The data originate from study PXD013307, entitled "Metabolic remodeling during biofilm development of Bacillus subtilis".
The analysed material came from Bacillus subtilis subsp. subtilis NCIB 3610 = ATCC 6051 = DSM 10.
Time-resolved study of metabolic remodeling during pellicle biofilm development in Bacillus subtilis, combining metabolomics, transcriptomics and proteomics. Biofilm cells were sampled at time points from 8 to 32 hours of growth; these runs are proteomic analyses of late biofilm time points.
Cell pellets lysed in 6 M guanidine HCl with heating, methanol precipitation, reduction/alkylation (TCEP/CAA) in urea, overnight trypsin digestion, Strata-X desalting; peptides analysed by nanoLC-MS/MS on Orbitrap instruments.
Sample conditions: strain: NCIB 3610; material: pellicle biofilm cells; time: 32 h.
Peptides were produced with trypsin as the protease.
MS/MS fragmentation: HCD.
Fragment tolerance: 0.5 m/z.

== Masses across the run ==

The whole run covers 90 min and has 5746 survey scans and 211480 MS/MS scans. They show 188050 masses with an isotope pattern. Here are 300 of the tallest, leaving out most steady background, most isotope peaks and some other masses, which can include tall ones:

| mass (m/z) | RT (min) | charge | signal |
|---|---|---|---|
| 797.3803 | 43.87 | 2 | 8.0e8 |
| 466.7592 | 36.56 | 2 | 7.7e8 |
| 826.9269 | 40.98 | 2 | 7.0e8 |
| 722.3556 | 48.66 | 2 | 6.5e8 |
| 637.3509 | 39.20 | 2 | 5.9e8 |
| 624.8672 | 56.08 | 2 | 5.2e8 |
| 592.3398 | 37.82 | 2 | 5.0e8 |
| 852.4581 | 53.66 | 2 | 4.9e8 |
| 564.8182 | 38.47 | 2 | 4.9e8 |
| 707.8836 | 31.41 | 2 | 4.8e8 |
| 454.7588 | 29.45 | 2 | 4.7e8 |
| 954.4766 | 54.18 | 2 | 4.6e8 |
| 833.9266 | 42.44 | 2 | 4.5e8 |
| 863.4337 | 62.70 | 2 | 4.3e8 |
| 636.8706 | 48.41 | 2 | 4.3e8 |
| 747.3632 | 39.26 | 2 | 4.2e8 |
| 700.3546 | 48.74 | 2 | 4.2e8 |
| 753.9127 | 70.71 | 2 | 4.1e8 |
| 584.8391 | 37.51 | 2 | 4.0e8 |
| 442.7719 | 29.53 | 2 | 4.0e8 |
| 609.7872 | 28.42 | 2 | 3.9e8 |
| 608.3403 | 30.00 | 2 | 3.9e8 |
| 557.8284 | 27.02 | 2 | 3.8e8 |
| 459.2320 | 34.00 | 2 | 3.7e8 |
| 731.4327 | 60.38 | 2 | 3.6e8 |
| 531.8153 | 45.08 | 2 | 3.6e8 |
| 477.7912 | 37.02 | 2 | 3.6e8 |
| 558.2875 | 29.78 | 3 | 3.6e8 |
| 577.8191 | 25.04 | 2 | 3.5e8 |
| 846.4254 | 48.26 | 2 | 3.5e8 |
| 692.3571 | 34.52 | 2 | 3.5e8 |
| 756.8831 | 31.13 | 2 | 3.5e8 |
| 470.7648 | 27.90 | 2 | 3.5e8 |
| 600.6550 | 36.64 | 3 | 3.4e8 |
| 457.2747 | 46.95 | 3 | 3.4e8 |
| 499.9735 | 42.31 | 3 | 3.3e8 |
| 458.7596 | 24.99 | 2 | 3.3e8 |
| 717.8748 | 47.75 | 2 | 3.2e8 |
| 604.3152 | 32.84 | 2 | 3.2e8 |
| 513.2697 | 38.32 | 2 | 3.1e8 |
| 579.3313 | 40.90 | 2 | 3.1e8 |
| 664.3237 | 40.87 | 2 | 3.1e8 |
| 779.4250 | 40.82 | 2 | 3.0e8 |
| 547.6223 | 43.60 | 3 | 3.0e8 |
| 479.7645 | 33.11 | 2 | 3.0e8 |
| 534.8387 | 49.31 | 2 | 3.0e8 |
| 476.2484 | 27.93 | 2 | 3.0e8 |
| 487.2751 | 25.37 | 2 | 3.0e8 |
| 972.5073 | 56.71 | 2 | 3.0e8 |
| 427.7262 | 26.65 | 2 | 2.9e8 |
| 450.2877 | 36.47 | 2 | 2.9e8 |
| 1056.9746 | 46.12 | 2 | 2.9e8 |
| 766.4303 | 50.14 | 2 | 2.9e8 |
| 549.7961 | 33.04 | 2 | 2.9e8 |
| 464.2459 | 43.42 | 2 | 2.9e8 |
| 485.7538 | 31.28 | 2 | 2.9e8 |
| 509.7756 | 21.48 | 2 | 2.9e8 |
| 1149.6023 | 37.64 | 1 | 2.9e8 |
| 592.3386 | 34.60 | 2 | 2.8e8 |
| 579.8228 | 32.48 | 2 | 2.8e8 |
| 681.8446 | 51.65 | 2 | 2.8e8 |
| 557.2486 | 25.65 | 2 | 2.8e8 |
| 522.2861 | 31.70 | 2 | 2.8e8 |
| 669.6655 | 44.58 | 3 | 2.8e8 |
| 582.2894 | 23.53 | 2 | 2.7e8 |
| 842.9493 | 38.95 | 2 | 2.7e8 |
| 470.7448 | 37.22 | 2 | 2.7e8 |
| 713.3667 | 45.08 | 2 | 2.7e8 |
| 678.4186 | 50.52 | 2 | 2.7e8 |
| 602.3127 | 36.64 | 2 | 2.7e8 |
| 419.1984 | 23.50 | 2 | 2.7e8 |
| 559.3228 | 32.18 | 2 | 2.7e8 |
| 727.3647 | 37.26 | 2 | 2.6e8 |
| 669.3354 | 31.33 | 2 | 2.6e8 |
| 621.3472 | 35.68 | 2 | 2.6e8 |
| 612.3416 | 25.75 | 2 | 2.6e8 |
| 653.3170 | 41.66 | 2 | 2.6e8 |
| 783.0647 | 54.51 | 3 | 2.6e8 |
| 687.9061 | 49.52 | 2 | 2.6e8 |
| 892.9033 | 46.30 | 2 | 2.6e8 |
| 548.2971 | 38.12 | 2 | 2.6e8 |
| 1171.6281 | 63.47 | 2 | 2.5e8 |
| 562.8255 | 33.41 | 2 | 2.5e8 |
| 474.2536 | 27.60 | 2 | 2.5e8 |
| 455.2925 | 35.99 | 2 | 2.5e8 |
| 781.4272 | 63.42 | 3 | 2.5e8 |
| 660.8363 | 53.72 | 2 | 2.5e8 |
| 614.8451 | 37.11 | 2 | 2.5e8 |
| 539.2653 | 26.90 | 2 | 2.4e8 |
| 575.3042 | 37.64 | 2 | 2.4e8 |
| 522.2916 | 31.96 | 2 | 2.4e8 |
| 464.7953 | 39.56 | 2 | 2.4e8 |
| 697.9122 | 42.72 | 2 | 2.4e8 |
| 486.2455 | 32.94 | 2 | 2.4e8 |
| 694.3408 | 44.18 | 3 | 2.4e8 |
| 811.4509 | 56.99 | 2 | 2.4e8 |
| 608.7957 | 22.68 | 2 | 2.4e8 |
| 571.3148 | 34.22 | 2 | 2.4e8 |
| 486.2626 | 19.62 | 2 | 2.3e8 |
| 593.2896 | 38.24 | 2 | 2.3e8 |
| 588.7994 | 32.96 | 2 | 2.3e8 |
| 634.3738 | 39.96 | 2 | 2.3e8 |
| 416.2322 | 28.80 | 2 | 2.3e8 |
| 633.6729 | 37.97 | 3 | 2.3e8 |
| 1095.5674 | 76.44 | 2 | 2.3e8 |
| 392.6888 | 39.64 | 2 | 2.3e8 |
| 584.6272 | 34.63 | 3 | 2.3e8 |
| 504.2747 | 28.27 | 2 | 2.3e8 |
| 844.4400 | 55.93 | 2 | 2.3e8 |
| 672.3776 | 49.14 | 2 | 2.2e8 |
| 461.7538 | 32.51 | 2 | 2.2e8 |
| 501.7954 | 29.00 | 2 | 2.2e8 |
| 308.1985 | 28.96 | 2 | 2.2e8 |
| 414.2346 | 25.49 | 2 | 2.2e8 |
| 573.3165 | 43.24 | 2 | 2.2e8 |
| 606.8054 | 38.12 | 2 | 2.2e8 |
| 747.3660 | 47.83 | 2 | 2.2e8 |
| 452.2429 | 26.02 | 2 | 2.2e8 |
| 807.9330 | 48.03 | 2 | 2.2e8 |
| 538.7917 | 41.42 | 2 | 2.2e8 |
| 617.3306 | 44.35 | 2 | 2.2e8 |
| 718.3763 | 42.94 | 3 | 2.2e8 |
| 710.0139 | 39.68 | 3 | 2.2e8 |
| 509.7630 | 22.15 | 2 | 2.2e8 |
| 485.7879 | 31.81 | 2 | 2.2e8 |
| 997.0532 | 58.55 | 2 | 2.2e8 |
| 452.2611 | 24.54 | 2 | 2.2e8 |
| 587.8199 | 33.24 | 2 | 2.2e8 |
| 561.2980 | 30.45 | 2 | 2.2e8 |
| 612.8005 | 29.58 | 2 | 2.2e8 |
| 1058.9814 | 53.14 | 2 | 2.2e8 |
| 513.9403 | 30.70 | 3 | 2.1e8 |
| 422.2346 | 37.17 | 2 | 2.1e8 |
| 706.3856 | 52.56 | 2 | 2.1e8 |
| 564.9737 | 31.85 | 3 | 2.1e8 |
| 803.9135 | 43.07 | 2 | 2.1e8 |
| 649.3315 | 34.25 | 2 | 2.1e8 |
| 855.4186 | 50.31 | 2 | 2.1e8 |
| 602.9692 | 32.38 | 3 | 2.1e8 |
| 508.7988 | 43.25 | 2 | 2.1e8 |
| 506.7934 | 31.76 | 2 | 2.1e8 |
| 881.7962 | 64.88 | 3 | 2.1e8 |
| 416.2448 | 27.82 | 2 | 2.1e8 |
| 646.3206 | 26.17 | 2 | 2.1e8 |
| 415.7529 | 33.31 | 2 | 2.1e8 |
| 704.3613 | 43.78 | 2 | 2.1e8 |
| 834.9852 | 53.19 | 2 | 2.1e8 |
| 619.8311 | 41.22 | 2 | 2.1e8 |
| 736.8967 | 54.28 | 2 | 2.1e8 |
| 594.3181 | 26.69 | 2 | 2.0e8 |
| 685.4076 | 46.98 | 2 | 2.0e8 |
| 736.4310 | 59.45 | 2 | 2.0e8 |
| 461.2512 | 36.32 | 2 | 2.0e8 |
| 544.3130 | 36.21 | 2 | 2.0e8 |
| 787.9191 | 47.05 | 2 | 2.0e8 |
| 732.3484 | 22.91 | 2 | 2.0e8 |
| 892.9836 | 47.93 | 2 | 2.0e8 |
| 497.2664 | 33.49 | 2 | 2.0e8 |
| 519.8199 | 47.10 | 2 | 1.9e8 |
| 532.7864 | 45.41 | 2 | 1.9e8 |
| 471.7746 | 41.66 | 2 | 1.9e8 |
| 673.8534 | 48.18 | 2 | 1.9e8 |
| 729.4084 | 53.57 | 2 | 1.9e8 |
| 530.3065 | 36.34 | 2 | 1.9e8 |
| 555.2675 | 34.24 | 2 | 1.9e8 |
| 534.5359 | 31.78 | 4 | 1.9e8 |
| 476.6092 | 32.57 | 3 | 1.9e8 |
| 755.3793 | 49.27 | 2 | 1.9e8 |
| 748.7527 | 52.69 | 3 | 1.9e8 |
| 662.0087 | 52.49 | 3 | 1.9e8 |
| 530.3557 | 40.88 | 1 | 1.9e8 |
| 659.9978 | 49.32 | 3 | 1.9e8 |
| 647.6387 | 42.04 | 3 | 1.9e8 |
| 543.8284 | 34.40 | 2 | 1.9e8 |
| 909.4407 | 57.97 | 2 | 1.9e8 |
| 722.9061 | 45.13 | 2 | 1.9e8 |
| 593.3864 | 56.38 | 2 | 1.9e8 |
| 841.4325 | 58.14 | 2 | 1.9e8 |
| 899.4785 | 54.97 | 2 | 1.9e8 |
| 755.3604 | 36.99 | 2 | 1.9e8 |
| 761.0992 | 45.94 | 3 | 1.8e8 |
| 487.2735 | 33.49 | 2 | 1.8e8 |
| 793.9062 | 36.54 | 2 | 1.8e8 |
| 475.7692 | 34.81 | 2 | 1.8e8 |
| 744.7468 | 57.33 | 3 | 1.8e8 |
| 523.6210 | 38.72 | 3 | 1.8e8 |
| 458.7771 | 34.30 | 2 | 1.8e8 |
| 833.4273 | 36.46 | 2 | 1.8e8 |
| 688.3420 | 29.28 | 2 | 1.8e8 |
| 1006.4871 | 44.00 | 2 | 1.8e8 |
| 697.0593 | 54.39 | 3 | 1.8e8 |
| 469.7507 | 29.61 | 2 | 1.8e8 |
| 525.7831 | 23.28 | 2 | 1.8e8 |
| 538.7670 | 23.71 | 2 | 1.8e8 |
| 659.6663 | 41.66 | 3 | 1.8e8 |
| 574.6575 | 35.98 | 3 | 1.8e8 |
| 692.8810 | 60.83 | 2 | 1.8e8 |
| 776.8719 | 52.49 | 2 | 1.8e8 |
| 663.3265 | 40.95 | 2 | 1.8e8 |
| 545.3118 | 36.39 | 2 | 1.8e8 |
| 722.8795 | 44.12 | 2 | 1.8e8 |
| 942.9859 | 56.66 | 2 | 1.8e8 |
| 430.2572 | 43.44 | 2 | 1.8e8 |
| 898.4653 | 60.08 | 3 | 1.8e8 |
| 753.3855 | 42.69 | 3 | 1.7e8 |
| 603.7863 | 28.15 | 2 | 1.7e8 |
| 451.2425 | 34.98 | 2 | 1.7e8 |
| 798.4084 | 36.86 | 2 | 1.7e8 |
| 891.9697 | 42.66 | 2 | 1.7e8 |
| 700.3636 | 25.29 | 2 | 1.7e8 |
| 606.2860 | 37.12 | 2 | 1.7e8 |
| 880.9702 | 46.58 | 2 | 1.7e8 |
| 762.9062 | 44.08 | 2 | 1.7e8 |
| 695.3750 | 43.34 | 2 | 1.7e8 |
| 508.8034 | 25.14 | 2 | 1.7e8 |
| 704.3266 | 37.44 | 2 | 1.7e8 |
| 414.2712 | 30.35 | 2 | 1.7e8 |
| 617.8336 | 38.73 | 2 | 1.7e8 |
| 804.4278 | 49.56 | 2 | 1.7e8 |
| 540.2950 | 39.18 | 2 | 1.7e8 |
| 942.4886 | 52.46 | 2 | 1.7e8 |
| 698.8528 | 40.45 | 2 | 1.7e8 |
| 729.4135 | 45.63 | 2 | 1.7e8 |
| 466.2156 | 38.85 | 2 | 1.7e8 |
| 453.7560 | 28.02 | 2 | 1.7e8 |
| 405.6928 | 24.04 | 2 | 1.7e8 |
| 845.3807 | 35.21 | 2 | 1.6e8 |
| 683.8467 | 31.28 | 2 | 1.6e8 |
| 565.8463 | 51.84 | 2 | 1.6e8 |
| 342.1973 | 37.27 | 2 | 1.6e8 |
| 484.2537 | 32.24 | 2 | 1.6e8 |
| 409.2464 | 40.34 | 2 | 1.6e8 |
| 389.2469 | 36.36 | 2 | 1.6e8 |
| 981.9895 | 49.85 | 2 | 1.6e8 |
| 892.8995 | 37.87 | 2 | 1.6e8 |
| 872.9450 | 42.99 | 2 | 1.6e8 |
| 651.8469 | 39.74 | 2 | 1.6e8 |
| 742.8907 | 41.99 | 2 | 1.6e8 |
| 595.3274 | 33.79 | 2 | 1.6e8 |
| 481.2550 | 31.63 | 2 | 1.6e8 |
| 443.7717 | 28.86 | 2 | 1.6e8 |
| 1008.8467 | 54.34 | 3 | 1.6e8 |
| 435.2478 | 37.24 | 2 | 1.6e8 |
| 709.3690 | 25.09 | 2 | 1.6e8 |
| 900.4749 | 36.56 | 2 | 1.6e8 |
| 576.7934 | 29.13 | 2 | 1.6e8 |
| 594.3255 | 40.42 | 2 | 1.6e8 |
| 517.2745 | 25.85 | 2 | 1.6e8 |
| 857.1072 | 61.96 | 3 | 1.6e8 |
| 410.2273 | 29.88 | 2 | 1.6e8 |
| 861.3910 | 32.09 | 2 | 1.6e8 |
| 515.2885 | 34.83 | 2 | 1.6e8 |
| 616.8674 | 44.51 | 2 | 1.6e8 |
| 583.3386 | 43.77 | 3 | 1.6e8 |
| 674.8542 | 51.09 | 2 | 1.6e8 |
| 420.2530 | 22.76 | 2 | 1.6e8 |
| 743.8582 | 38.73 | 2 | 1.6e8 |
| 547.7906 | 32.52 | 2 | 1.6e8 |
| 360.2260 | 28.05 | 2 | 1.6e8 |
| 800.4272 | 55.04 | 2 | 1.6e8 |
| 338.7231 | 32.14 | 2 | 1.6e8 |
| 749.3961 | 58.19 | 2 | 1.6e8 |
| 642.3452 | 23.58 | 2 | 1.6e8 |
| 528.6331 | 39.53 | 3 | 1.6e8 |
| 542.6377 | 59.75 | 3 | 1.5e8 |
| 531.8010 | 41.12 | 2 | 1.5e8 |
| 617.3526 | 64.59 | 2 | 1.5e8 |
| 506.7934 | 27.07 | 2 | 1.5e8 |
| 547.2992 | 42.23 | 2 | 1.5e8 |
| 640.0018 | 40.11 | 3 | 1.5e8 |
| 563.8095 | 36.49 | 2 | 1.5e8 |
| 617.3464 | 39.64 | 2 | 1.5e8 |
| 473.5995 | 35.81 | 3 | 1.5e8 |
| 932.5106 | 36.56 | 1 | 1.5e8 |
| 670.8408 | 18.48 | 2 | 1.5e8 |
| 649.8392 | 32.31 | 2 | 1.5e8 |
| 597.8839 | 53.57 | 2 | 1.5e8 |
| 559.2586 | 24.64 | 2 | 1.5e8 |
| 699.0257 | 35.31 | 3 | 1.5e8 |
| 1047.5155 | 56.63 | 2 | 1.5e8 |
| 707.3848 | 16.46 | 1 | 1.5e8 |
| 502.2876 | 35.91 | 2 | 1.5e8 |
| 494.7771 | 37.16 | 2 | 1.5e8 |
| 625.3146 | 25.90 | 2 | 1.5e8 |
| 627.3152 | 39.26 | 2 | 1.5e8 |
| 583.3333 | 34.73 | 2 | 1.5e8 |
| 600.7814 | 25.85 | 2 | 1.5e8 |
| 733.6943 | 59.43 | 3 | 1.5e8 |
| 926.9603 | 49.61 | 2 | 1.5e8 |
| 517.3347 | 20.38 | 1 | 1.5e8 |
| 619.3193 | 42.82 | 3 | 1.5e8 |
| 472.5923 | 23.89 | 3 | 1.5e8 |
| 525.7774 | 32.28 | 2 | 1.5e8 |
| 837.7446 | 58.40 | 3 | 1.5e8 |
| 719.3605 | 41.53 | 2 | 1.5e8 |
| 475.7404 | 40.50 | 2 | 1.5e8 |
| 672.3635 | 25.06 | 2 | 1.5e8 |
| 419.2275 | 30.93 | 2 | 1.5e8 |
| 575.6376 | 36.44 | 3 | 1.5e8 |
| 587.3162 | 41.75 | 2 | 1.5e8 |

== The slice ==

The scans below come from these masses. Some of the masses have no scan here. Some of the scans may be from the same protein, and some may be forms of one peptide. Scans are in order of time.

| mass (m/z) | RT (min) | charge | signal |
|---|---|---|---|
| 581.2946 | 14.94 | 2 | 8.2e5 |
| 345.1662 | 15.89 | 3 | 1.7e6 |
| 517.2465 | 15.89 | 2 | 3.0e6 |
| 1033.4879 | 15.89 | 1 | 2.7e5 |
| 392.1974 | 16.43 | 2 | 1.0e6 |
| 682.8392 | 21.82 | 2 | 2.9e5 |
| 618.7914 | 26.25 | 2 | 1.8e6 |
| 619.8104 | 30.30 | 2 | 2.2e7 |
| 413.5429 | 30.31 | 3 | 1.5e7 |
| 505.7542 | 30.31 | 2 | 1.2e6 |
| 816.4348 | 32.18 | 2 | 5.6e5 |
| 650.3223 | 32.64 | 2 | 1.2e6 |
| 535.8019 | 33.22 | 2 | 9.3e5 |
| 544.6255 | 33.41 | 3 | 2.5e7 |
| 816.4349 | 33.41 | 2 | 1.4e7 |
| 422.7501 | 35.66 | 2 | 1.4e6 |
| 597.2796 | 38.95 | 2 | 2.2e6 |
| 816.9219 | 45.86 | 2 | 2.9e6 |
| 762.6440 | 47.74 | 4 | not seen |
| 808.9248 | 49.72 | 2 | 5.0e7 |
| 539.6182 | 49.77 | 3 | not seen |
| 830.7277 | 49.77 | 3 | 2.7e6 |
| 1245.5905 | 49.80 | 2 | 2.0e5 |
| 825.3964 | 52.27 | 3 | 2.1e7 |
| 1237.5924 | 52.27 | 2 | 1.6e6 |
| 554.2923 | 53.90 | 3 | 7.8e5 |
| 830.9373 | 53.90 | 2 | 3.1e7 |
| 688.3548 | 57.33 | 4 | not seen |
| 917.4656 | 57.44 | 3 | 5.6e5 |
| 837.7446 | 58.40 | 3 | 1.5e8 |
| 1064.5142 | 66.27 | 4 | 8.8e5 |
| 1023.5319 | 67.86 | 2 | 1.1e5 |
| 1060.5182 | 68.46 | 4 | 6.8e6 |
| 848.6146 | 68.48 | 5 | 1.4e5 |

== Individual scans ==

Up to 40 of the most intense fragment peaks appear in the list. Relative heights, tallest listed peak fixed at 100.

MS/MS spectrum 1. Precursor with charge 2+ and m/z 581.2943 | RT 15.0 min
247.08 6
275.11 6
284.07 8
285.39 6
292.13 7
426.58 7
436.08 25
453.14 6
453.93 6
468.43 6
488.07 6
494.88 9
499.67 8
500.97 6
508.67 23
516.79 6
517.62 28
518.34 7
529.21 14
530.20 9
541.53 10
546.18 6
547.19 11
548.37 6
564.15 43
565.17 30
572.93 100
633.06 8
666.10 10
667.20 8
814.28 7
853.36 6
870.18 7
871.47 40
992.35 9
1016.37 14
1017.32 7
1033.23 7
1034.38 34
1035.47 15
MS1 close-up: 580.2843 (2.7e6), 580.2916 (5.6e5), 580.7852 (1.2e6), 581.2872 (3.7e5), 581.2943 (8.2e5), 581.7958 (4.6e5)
Identified fragments: b2-NH3 = 275.11; y2 = 284.07; b2 = 292.13; y8^2+ = 436.08; y9^2+ = 517.62; y5 = 529.21; b5 = 633.06; y6 = 666.10; y8-NH3 = 853.36; y8 = 870.18; y9-NH3 = 1016.37; y9-NH3 13C = 1017.32; y9 = 1033.23
Sequence: KYGFHGTSHK - 0.99
Protein: Acetate kinase (ackA, P37877)

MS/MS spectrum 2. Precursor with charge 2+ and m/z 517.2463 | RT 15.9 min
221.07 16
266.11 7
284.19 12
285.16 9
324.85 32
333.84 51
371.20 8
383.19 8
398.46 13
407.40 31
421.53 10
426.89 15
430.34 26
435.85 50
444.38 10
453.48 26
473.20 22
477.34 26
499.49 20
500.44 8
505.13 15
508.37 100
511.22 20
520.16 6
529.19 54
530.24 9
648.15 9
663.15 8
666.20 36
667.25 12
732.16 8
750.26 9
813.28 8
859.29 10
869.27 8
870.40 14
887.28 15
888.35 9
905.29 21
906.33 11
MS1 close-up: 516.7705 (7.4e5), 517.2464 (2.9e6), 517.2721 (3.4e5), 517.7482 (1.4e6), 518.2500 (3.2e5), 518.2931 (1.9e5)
Compared with scan 1, this peptide measures about 128.10 Da lighter. Shared peaks include scan 1's y2, y5, y6, y8 and y8^2+. Moved by the same mass: scan 1's b5 to 505.13 (b4 here).
Identified fragments: b2 = 221.07; y2-H2O = 266.11; y2 = 284.19; y6^2+ = 333.84; y3 = 371.20; y7^2+ = 407.40; y8^2+ = 435.85; b4 = 505.13; prec-H2O^2+ = 508.37; y5-H2O = 511.22; y5 = 529.19; y5 13C = 530.24; b6 = 663.15; y6 = 666.20; y6 13C = 667.25; b7-H2O = 732.16; b7 = 750.26; y7 = 813.28; a8 = 859.29; b8-H2O = 869.27; y8 = 870.40; b8 = 887.28; b8 13C = 888.35
Sequence: YGFHGTSHK - 0.99
Protein: Acetate kinase (ackA, P37877)

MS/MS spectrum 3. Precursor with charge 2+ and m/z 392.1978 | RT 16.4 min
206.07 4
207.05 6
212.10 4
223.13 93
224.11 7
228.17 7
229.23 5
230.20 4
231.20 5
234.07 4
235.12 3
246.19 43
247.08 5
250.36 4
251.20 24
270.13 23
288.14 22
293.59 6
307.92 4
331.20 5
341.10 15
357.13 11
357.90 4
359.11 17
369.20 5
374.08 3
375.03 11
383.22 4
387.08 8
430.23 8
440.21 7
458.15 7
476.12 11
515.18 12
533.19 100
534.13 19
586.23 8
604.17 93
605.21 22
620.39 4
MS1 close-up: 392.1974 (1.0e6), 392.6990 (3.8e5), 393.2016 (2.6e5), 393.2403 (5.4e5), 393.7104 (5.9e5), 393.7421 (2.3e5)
Identified fragments: no assignments
Sequence: no reliable match

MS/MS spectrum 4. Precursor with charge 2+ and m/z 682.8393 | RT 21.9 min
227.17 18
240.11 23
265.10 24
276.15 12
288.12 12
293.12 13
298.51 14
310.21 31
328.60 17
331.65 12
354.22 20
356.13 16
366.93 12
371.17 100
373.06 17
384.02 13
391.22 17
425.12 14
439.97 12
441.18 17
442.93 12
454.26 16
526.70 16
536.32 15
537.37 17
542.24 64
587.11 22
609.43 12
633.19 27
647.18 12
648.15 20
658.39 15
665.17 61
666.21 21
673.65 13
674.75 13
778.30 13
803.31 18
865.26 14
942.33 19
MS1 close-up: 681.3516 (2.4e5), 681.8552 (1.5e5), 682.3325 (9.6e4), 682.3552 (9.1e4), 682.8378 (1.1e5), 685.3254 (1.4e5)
Identified fragments: b2-NH3 = 227.17; y2-NH3 = 293.12; y2 = 310.21; b6 = 587.11; prec-H2O^2+ = 673.65; y6 = 778.30; y7 = 865.26; b9 = 942.33
Sequence: KDANASPEEIYK - 0.90
Protein: Cytochrome c-550 (cccA, P24469)

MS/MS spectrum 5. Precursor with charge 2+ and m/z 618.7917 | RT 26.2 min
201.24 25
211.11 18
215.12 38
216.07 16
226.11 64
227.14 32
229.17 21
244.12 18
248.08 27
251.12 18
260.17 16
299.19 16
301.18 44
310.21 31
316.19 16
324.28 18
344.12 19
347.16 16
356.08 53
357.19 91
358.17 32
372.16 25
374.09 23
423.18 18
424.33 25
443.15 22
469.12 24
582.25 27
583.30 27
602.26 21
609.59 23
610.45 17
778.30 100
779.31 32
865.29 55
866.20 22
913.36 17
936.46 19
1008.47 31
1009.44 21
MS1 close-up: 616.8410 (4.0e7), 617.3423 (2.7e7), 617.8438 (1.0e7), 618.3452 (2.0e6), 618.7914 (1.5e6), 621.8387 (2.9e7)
Compared with scan 4, this peptide measures about 128.10 Da lighter. The peaks in common include that scan's y2, y6 and y7.
Identified fragments: b3 = 301.18; y2 = 310.21; a4 = 344.12; b4 = 372.16; y3 = 423.18; prec-H2O^2+ = 609.59; y6 = 778.30; y6 13C = 779.31; y7 = 865.29; y7 13C = 866.20; y8 = 936.46
Sequence: DANASPEEIYK - 0.99
Protein: Cytochrome c-550 (cccA, P24469)

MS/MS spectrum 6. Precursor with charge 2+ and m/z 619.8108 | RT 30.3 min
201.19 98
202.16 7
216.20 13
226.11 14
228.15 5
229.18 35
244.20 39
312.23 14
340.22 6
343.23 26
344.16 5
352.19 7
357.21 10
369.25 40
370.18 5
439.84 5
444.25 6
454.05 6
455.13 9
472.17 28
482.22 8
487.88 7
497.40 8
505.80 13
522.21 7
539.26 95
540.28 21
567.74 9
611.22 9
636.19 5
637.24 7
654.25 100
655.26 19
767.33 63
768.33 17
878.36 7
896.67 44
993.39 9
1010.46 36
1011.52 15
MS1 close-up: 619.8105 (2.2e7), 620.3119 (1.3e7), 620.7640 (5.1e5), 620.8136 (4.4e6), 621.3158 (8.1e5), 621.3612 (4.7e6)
Identified fragments: a2 = 201.19; b2 = 229.18; y2 = 312.23; b3 = 343.23; y3-NH3 = 352.19; y3 = 369.25; y3 13C = 370.18; y8-H2O^2+ = 439.84; a4 = 444.25; b4-H2O = 454.05; b4-NH3 = 455.13; b4 = 472.17; y4 = 482.22; y9^2+ = 505.80; y5-NH3 = 522.21; y5 = 539.26; y5 13C = 540.28; y6-H2O = 636.19; y6-NH3 = 637.24; y6 = 654.25; y6 13C = 655.26; y7 = 767.33; y7 13C = 768.33; y8-H2O = 878.36; y8 = 896.67; y9-NH3 = 993.39; y9 = 1010.46; y9 13C = 1011.52
Sequence: DLNEIDGIGHR - 0.99
Protein: Acetate kinase (ackA, P37877)

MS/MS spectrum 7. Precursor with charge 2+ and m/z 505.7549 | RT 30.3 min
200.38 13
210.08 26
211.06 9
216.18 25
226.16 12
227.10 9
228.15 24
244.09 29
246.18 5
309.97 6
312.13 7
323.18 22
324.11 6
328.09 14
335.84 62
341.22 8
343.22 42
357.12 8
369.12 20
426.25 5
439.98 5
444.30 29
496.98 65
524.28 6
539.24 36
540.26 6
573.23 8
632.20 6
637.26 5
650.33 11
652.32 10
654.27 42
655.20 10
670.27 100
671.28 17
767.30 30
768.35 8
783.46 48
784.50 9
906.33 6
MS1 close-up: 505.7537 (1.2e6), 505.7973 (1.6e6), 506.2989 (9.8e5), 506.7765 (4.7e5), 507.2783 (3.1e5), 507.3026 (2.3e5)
Against scan 6, this peptide measures about 228.11 Da lighter. The two peak together, so the shorter may have broken off the longer in the ion source. The peaks in common include scan 6's y2, y3, y5, y6 and y7. Shifted by that mass: that scan's b4 to 244.09 (b2 here).
Identified fragments: a2 = 216.18; b2-H2O = 226.16; b2 = 244.09; y2 = 312.13; y6^2+ = 328.09; b3 = 357.12; y3 = 369.12; prec-H2O^2+ = 496.98; y5 = 539.24; y5 13C = 540.26; y6-NH3 = 637.26; y6 = 654.27; y6 13C = 655.20; y7 = 767.30; y7 13C = 768.35
Sequence: NEIDGIGHR - 0.99
Protein: Acetate kinase (ackA, P37877)

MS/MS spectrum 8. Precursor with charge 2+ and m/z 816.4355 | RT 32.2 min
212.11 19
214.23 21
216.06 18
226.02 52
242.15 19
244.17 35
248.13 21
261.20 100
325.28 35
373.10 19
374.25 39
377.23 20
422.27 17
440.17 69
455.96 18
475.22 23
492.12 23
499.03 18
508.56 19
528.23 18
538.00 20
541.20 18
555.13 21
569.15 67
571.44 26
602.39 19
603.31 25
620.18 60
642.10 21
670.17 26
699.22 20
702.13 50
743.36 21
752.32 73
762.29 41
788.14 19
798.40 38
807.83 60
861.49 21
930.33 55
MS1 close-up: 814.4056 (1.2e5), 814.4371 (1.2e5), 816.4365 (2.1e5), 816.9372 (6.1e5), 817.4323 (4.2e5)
Identified fragments: b2-H2O = 212.11; y2 = 261.20; y3 = 374.25; y4 = 475.22; b5-NH3 = 499.03; b6-H2O = 569.15; y6 or b7 = 702.13; b14^2+ or y14-H2O^2+ = 743.36; y14^2+ = 752.32; y8 or b9 = 930.33
Sequence: KTGQTADEVLNTLNK - 0.99
Protein: Acetate kinase (ackA, P37877)

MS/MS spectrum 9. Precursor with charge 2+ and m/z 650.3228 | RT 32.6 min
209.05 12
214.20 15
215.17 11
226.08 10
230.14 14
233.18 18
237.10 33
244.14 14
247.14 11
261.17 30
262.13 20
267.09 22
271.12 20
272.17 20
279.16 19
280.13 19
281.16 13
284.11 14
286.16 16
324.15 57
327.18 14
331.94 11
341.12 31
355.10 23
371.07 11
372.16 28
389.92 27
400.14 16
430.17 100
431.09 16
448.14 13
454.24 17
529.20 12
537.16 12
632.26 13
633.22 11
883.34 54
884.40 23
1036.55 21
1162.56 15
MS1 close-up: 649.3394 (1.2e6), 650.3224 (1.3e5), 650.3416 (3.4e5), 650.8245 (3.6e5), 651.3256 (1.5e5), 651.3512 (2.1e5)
Identified fragments: y2-H2O = 244.14; b4 = 286.16; b5-NH3 = 400.14; y4 = 430.17; y4 13C = 431.09; y5 = 529.20; y9 = 883.34; y9 13C = 884.40
Sequence: GGNGMPSGLVPADK - 0.90
Protein: Cytochrome c-550 (cccA, P24469)

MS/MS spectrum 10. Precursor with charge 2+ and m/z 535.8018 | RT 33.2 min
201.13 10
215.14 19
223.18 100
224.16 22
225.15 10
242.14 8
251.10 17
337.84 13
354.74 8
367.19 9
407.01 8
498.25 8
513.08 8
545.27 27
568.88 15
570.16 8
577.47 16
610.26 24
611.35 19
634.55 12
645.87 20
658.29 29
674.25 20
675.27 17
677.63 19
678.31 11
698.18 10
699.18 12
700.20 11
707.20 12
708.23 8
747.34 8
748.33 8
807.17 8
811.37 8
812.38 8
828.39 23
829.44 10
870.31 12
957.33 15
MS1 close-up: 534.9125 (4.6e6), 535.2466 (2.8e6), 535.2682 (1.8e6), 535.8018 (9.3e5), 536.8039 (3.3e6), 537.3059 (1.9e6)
Identified fragments: a2 = 215.14; y4 = 545.27; y5 = 658.29; y7-NH3 = 811.37; y7 = 828.39; y7 13C = 829.44
Sequence: ELGLLNQQR - 0.90
Protein: Nucleoside permease NupC (nupC, P39141)

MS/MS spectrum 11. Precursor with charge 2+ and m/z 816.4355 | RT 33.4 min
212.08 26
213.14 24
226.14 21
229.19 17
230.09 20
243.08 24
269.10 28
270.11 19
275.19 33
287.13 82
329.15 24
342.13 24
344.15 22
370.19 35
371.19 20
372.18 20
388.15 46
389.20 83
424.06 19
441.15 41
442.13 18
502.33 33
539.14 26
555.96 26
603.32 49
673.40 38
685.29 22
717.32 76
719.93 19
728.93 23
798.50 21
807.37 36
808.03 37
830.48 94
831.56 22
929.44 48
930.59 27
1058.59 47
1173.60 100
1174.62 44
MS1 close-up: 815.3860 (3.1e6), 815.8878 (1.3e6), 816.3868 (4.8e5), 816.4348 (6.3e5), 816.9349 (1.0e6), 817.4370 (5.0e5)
Identified fragments: b3-H2O = 269.10; y2 = 275.19; b3 = 287.13; b4-H2O = 370.19; y3-NH3 = 372.18; b4 = 388.15; y3 = 389.20; b5-H2O = 441.15; y4 = 502.33; y5 = 603.32; y12^2+ = 673.40; b7-H2O = 685.29; y6 = 717.32; prec-H2O^2+ = 807.37; y7 = 830.48; y7 13C = 831.56; y8 = 929.44; y8 13C = 930.59; y9 = 1058.59; y10 = 1173.60; y10 13C = 1174.62
Sequence: TGQTADEVLNTLNKK - 0.99
Protein: Acetate kinase (ackA, P37877)

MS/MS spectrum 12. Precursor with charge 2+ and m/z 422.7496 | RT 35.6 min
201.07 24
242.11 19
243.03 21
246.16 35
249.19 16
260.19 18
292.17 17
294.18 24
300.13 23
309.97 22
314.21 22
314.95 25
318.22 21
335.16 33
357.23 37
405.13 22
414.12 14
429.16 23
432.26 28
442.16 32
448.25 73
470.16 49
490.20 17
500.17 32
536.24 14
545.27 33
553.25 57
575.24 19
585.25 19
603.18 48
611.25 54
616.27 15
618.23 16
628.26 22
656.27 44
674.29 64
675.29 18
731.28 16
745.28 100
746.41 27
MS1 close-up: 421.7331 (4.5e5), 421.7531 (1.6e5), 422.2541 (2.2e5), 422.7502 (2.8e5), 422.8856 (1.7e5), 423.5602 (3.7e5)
Identified fragments: no assignments
Sequence: none found

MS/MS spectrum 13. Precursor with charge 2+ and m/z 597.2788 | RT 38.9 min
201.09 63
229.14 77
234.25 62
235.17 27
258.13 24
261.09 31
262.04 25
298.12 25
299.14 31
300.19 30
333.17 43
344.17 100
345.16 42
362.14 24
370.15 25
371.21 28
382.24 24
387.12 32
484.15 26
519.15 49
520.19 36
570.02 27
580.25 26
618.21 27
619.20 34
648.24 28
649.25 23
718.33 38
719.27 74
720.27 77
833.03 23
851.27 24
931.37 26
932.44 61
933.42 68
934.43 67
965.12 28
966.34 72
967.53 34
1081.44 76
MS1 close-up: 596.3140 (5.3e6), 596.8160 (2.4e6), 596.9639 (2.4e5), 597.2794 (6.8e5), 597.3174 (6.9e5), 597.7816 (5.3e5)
Identified fragments: a2 = 201.09; b2 = 229.14; y2 = 234.25; y3 = 333.17; b3 = 344.17; y4 = 519.15; y5 = 648.24; y6 = 719.27; y8 = 965.12
Sequence: LDDMAEWVSK - 0.99
Protein: Cytochrome c-550 (cccA, P24469)

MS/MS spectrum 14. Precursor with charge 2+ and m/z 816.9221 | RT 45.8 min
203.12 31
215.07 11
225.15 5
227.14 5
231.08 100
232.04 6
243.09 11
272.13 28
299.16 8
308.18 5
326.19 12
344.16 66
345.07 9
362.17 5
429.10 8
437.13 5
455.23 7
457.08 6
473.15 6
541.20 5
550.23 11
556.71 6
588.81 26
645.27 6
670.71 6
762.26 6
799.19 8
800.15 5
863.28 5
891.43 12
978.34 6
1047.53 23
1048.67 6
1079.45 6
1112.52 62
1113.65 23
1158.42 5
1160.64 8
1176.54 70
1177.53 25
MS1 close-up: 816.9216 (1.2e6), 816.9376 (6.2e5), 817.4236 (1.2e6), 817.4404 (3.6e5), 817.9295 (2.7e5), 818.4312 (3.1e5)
Identified fragments: a2 = 203.12; b2 = 231.08; b3-H2O = 326.19; b3 = 344.16; a4 = 429.10; b4 = 457.08; y10^2+ = 588.81; y11^2+ = 645.27; y7 = 863.28; y8 = 978.34; y9 = 1079.45; y10-H2O = 1158.42; y10 = 1176.54; y10 13C = 1177.53
Sequence: VMIIPTDEEVM[Oxidation]IAR - 0.90
Protein: Acetate kinase (ackA, P37877)

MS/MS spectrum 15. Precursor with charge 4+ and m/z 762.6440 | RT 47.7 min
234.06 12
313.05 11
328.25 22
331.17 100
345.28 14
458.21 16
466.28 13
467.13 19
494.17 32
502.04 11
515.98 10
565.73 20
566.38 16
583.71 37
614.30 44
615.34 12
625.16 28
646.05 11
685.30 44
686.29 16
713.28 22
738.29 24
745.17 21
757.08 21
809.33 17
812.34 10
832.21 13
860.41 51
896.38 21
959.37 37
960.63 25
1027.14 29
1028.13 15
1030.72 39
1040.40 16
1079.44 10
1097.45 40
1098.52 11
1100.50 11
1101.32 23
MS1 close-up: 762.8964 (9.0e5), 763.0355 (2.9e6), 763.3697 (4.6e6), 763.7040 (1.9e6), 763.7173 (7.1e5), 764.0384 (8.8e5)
Identified fragments: y3 = 345.28; y4 = 458.21; y6 = 614.30; y6 13C = 615.34; y7 = 685.30; y7 13C = 686.29; b22^3+ = 812.34; b18-H2O^2+ = 960.63; b19^2+ = 1027.14; y20^2+ = 1079.44; b20^2+ = 1100.50
Sequence: TMGIHHITAIVGHPQENTDFYAGVLGLR - 0.85

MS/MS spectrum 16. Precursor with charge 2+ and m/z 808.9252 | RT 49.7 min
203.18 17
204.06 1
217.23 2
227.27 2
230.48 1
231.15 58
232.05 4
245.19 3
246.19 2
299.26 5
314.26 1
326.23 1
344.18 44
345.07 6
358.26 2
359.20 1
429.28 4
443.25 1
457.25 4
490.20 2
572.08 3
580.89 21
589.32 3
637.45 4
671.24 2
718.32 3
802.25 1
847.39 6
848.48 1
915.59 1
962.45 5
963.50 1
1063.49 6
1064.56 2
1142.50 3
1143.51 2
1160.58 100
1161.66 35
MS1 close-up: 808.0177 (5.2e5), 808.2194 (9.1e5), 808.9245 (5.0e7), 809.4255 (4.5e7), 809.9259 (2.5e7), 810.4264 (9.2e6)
Against scan 14, the neutral mass is about 15.99 Da lighter. Shared peaks include scan 14's b2, b3 and b4. Moved by the same mass, divided by the ion's charge: scan 14's y7 to 847.39, y8 to 962.45, y9 to 1063.49, y10 to 1160.58, y10^2+ to 580.89.
Identified fragments: a2 = 203.18; b2 = 231.15; b3 = 344.18; a4 = 429.28; b4 = 457.25; y4 = 490.20; y10^2+ = 580.89; y5 = 589.32; y6 = 718.32; y7 = 847.39; y7 13C = 848.48; y8 = 962.45; y8 13C = 963.50; y9 = 1063.49; y9 13C = 1064.56; y10-H2O = 1142.50; y10 = 1160.58; y10 13C = 1161.66
Sequence: VMIIPTDEEVMIAR - 0.99
Protein: Acetate kinase (ackA, P37877)

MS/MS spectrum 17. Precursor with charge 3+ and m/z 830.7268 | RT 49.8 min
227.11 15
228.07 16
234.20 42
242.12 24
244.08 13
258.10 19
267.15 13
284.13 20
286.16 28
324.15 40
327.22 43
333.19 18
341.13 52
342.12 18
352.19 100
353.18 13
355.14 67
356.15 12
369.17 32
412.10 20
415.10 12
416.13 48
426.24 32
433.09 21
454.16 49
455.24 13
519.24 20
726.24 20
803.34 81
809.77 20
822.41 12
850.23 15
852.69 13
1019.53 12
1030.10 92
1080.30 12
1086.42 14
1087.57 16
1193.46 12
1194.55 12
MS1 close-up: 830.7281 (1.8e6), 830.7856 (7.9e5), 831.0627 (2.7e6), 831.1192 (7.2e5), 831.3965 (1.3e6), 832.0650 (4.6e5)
Against scan 13, the neutral mass is about 1296.62 Da heavier. Recurring here: scan 13's y2, y3 and y4.
Identified fragments: y2 = 234.20; a4 = 258.10; b4 = 286.16; y3 = 333.19; b5-H2O = 415.10; b5-NH3 = 416.13; b5 = 433.09; y4 = 519.24; y14^2+ = 803.34; y15^2+ = 852.69; y10 = 1193.46
Sequence: GGNGM[Oxidation]PSGLVPADKLDDMAEWVSK - 0.90
Protein: Cytochrome c-550 (cccA, P24469)

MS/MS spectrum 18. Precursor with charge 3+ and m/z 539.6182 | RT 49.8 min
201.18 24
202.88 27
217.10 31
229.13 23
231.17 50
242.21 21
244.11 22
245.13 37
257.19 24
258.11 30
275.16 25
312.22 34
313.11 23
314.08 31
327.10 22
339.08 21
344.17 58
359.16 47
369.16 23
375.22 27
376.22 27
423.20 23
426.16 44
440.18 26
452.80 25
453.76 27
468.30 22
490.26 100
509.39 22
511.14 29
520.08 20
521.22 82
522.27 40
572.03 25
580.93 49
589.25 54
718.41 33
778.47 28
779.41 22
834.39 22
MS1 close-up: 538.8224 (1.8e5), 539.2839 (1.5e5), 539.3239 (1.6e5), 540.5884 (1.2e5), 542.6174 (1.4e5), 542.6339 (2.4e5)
The same neutral mass as scan 16, at another charge and at about the same time. The peaks in common include that scan's b2, b3, y4, y5, y6 and y10^2+.
Identified fragments: y2-NH3 or b4^2+ = 229.13; b2 = 231.17; b3 = 344.17; y3 = 359.16; y4 = 490.26; y10^2+ = 580.93; y5 = 589.25; y6 = 718.41
Sequence: VMIIPTDEEVMIAR - 0.99
Protein: Acetate kinase (ackA, P37877)

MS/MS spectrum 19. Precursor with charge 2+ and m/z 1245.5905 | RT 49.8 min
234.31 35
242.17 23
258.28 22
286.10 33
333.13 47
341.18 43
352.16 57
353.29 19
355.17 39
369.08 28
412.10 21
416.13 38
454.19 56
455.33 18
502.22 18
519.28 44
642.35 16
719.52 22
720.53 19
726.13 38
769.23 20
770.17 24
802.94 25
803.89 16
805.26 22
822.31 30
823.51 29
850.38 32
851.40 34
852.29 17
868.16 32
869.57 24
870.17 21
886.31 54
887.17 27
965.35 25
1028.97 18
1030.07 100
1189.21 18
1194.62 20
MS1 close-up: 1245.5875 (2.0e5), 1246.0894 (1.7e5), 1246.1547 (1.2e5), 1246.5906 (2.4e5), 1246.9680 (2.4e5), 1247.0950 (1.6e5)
The same neutral mass as scan 17, in a different charge state and at about the same time. Recurring here: scan 17's b4, y2, y3, y4 and y14^2+.
Identified fragments: y2 = 234.31; a4 = 258.28; b4 = 286.10; y3 = 333.13; b5-NH3 = 416.13; a6 or y4-NH3 = 502.22; y4 = 519.28; y6 = 719.52; b9-H2O = 769.23; b9-NH3 = 770.17; y14^2+ = 802.94; y7 = 850.38; b10 = 886.31; b10 13C = 887.17; y8 or b11-H2O = 965.35
Sequence: GGNGM[Oxidation]PSGLVPADKLDDMAEWVSK - 0.90
Protein: Cytochrome c-550 (cccA, P24469)

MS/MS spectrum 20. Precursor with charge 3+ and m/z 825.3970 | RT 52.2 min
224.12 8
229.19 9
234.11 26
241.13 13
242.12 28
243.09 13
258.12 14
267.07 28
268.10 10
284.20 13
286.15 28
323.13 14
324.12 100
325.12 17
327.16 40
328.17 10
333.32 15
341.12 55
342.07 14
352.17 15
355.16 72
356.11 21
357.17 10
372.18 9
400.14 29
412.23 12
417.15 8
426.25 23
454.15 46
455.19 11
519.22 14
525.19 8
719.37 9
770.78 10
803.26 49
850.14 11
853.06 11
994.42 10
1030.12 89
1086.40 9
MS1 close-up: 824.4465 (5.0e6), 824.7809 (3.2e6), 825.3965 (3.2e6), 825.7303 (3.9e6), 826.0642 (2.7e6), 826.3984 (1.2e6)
Compared with scan 17, this peptide measures about 15.99 Da lighter. Recurring here: scan 17's b4, y2, y3, y4 and y14^2+. Shifted by that mass: scan 17's b5 to 417.15.
Identified fragments: b3 = 229.19; y2 = 234.11; b4 = 286.15; y3 = 333.32; b5-NH3 = 400.14; b5 = 417.15; y4 = 519.22; y6 = 719.37; y14^2+ = 803.26
Sequence: GGNGMPSGLVPADKLDDMAEWVSK - 0.90
Protein: Cytochrome c-550 (cccA, P24469)

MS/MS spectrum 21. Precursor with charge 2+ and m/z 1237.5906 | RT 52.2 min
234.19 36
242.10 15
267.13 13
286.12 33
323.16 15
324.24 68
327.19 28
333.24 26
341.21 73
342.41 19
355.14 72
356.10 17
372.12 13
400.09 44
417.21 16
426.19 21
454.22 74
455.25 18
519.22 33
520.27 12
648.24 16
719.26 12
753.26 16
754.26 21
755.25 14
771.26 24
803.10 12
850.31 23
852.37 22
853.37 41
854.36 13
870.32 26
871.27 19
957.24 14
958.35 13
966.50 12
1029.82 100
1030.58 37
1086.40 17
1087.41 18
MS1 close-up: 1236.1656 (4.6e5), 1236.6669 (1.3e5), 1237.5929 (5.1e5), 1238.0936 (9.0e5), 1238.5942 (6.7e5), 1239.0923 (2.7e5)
The same neutral mass as scan 20, in a different charge state and at about the same time. The peaks in common include that scan's b4, b5, y2, y3, y4, y6 and y14^2+.
Identified fragments: y2 = 234.19; b4 = 286.12; y3 = 333.24; b5-NH3 = 400.09; b5 = 417.21; y4 = 519.22; y4 13C = 520.27; y5 = 648.24; y6 = 719.26; b9-H2O = 753.26; b9-NH3 = 754.26; b9-NH3 13C = 755.25; b9 = 771.26; y14^2+ = 803.10; y7 = 850.31; b10-H2O = 852.37; b10-NH3 = 853.37; b10-NH3 13C = 854.36; b10 = 870.32; y19^2+ = 1029.82
Sequence: GGNGMPSGLVPADKLDDMAEWVSK - 0.99
Protein: Cytochrome c-550 (cccA, P24469)

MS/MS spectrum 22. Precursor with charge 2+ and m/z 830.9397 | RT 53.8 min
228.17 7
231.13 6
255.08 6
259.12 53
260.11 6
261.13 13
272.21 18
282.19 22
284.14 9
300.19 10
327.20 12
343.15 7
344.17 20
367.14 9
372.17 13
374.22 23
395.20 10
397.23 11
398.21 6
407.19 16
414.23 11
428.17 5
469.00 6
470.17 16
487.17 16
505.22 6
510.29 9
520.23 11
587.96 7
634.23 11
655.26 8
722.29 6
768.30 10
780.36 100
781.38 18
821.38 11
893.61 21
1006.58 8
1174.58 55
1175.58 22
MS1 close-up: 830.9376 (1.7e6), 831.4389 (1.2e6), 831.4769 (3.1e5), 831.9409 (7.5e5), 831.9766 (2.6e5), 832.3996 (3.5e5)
Identified fragments: a3 = 231.13; b3 = 259.12; a4 = 344.17; b4 = 372.17; y3 = 407.19; b5-NH3 = 470.17; b5 = 487.17; y4 = 520.23; y10^2+ = 587.96; b7 = 655.26; b8 = 768.30; y6 = 780.36; y6 13C = 781.38; y7 = 893.61; y8 = 1006.58; y10 = 1174.58; y10 13C = 1175.58
Sequence: SGNIDPALIPYIMEK - 0.99
Protein: Acetate kinase (ackA, P37877)

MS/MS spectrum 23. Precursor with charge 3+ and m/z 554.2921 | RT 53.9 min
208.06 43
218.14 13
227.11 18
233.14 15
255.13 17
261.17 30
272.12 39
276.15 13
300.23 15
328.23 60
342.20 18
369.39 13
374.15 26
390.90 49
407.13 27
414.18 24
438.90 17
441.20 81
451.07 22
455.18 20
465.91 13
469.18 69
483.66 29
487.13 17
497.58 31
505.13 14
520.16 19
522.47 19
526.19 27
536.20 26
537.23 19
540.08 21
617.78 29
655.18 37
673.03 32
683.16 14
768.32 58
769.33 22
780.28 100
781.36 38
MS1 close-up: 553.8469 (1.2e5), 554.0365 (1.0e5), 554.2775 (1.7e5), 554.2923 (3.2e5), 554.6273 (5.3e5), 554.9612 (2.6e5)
The same neutral mass as scan 22, at another charge and at about the same time. The peaks in common include scan 22's b5, b7, b8, y3, y4 and y6.
Identified fragments: y2 = 276.15; b7^2+ = 328.23; y5^2+ = 342.20; y6^2+ = 390.90; y3 = 407.13; b9^2+ = 441.20; b5 = 487.13; y4 = 520.16; b7 = 655.18; y5 = 683.16; b8 = 768.32; b8 13C = 769.33; y6 = 780.28; y6 13C = 781.36
Sequence: SGNIDPALIPYIMEK - 0.99
Protein: Acetate kinase (ackA, P37877)

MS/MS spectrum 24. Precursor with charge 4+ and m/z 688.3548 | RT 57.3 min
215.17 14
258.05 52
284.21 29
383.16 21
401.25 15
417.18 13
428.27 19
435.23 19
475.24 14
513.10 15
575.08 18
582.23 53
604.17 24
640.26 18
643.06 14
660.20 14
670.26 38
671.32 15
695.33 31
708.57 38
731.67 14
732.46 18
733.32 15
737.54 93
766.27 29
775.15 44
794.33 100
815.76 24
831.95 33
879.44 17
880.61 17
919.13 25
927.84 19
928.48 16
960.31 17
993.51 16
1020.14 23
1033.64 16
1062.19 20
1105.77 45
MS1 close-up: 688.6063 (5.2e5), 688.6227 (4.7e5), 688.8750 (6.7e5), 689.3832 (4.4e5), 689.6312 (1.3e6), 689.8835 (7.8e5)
Identified fragments: b3 = 258.05; b5 = 428.27; y4 = 475.24; y15^3+ = 582.23; y5 = 604.17; y19^3+ = 708.57; y6 = 732.46; y20^3+ = 737.54; y21^3+ = 775.15; y22^3+ = 794.33; y14^2+ = 815.76; y23^3+ = 831.95; y17^2+ = 960.31; y18^2+ or y9 = 1033.64; y19^2+ = 1062.19; y20^2+ = 1105.77
Sequence: SGLLGISGFSSDLRDIVEATKEGNER - 0.99
Protein: Acetate kinase (ackA, P37877)

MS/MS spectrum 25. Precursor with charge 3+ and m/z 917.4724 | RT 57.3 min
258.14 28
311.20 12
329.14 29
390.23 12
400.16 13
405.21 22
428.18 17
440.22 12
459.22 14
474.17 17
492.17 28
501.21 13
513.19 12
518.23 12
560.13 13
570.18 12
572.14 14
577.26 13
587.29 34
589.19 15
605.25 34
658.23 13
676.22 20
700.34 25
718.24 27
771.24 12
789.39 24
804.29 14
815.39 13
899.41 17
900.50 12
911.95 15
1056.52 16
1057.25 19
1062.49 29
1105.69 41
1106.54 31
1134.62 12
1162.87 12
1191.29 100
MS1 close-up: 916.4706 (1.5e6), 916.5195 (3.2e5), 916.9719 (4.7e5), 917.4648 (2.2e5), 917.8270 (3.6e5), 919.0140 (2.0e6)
The same neutral mass as scan 24, at another charge and at about the same time. Shared peaks include that scan's b3, b5, y19^2+ and y20^2+.
Identified fragments: b3 = 258.14; y3-H2O or a5 = 400.16; b5 = 428.18; y5-NH3 = 587.29; y14^2+ or y7-H2O = 815.39; y19^2+ = 1062.49; y20^2+ = 1105.69
Sequence: SGLLGISGFSSDLRDIVEATKEGNER - 0.60
Protein: Acetate kinase (ackA, P37877), if the peptide is right

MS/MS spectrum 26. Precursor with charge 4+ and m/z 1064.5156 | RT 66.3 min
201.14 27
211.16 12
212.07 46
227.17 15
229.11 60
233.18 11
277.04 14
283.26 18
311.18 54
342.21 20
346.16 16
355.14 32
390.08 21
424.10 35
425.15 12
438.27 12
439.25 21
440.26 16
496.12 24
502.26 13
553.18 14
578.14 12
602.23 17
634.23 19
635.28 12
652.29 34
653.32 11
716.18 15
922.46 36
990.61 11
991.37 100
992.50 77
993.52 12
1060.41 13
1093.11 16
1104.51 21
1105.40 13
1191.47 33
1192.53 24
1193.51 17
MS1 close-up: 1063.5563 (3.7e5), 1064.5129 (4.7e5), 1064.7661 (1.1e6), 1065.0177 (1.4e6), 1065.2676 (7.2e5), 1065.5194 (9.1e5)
Identified fragments: a2 = 201.14; b2 = 229.11; b3 = 342.21; y3 or b4 = 439.25; y7^2+ or b10^2+ = 496.12; b5 = 553.18; y4 = 602.23; b6 = 652.29; b6 13C = 653.32; b10 = 990.61; y7 = 991.37; y7 13C = 992.50; y8 = 1104.51; y8 13C = 1105.40; y9 = 1191.47; y9 13C = 1192.53
Sequence: EVLPNVPAVAVFDTAFHQTM[Oxidation]PEQSYLYSLPYEYYEK - 0.90
Protein: Acetate kinase (ackA, P37877)

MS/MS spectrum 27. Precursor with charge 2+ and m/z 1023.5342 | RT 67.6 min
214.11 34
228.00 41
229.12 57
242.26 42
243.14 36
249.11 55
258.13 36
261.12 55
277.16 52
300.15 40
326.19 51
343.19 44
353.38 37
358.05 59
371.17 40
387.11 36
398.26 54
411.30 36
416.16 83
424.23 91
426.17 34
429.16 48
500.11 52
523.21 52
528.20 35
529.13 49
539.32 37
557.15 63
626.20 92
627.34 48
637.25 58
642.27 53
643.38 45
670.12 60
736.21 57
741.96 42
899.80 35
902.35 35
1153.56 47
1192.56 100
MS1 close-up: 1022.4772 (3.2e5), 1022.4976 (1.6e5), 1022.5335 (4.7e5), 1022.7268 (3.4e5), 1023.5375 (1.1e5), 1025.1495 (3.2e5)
Identified fragments: no assignments
Sequence: no peptide assigned

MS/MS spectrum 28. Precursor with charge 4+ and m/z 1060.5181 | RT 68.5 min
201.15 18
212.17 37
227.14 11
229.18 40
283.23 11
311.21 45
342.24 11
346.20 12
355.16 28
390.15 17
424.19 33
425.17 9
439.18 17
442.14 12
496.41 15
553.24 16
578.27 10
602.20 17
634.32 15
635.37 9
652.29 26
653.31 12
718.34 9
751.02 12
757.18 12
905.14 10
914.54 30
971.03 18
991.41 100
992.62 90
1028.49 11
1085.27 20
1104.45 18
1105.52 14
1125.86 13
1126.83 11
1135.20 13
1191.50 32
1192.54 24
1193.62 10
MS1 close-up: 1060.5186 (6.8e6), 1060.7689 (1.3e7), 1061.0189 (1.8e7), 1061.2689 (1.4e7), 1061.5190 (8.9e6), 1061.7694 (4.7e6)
Relative to scan 26, the neutral mass is about 15.99 Da lighter. Shared peaks include that scan's b2, b3, b5, b6, y4, y7, y8 and y9.
Identified fragments: a2 = 201.15; b2 = 229.18; b3 = 342.24; y3 or b4 = 439.18; y7^2+ = 496.41; b5 = 553.24; y4 = 602.20; b6-H2O = 634.32; b6 = 652.29; b6 13C = 653.31; y7 = 991.41; y8 = 1104.45; y8 13C = 1105.52; y9 = 1191.50; y9 13C = 1192.54
Sequence: EVLPNVPAVAVFDTAFHQTMPEQSYLYSLPYEYYEK - 0.90
Protein: Acetate kinase (ackA, P37877)

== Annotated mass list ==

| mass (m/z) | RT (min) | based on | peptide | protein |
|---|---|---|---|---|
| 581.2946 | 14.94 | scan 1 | KYGFHGTSHK | ackA |
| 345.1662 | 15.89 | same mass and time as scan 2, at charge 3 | YGFHGTSHK | ackA |
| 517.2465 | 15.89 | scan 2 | YGFHGTSHK | ackA |
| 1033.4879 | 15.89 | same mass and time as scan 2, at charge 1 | YGFHGTSHK | ackA |
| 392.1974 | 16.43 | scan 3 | unknown | - |
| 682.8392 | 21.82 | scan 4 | KDANASPEEIYK | cccA |
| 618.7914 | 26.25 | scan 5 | DANASPEEIYK | cccA |
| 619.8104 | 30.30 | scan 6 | DLNEIDGIGHR | ackA |
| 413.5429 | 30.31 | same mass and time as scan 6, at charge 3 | DLNEIDGIGHR | ackA |
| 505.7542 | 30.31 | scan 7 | NEIDGIGHR | ackA |
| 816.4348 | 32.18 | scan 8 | KTGQTADEVLNTLNK | ackA |
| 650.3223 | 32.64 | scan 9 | GGNGMPSGLVPADK | cccA |
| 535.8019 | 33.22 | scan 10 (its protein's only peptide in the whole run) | ELGLLNQQR | nupC (rests on one peptide) |
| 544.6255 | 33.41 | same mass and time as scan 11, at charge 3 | TGQTADEVLNTLNKK | ackA |
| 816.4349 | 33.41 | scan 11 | TGQTADEVLNTLNKK | ackA |
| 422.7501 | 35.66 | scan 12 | unknown | - |
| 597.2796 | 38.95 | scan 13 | LDDMAEWVSK | cccA |
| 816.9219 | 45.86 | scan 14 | VMIIPTDEEVM[Oxidation]IAR | ackA |
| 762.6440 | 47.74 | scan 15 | TMGIHHITAIVGHPQENTDFYAGVLGLR | - |
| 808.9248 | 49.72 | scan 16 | VMIIPTDEEVMIAR | ackA |
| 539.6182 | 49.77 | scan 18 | VMIIPTDEEVMIAR | ackA |
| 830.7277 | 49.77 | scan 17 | GGNGM[Oxidation]PSGLVPADKLDDMAEWVSK | cccA |
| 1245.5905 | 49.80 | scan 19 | GGNGM[Oxidation]PSGLVPADKLDDMAEWVSK | cccA |
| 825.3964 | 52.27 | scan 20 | GGNGMPSGLVPADKLDDMAEWVSK | cccA |
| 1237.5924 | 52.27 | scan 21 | GGNGMPSGLVPADKLDDMAEWVSK | cccA |
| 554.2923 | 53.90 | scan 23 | SGNIDPALIPYIMEK | ackA |
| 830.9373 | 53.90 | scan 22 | SGNIDPALIPYIMEK | ackA |
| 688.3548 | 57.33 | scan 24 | SGLLGISGFSSDLRDIVEATKEGNER | ackA |
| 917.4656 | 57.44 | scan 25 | SGLLGISGFSSDLRDIVEATKEGNER (uncertain) | ackA, if the peptide is right |
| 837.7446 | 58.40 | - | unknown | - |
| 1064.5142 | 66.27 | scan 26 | EVLPNVPAVAVFDTAFHQTM[Oxidation]PEQSYLYSLPYEYYEK | ackA |
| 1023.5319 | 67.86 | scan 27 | unknown | - |
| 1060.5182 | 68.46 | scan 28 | EVLPNVPAVAVFDTAFHQTMPEQSYLYSLPYEYYEK | ackA |
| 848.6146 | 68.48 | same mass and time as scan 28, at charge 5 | EVLPNVPAVAVFDTAFHQTMPEQSYLYSLPYEYYEK | ackA |

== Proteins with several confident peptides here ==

- Scans 1, 2, 6, 7, 8, 11, 14, 16, 18, 22, 23, 24, 26 and 28: 10 peptides of Acetate kinase (ackA, P37877). These scans cover residues 79-89, 134-169, 174-183, 240-295 and 375-388 of its 395 residues. Scan 25 may belong here too.
- Scans 4, 5, 9, 13, 17, 19, 20 and 21: 5 peptides of Cytochrome c-550 (cccA, P24469). These scans cover residues 46-57 and 95-118 of its 120 residues.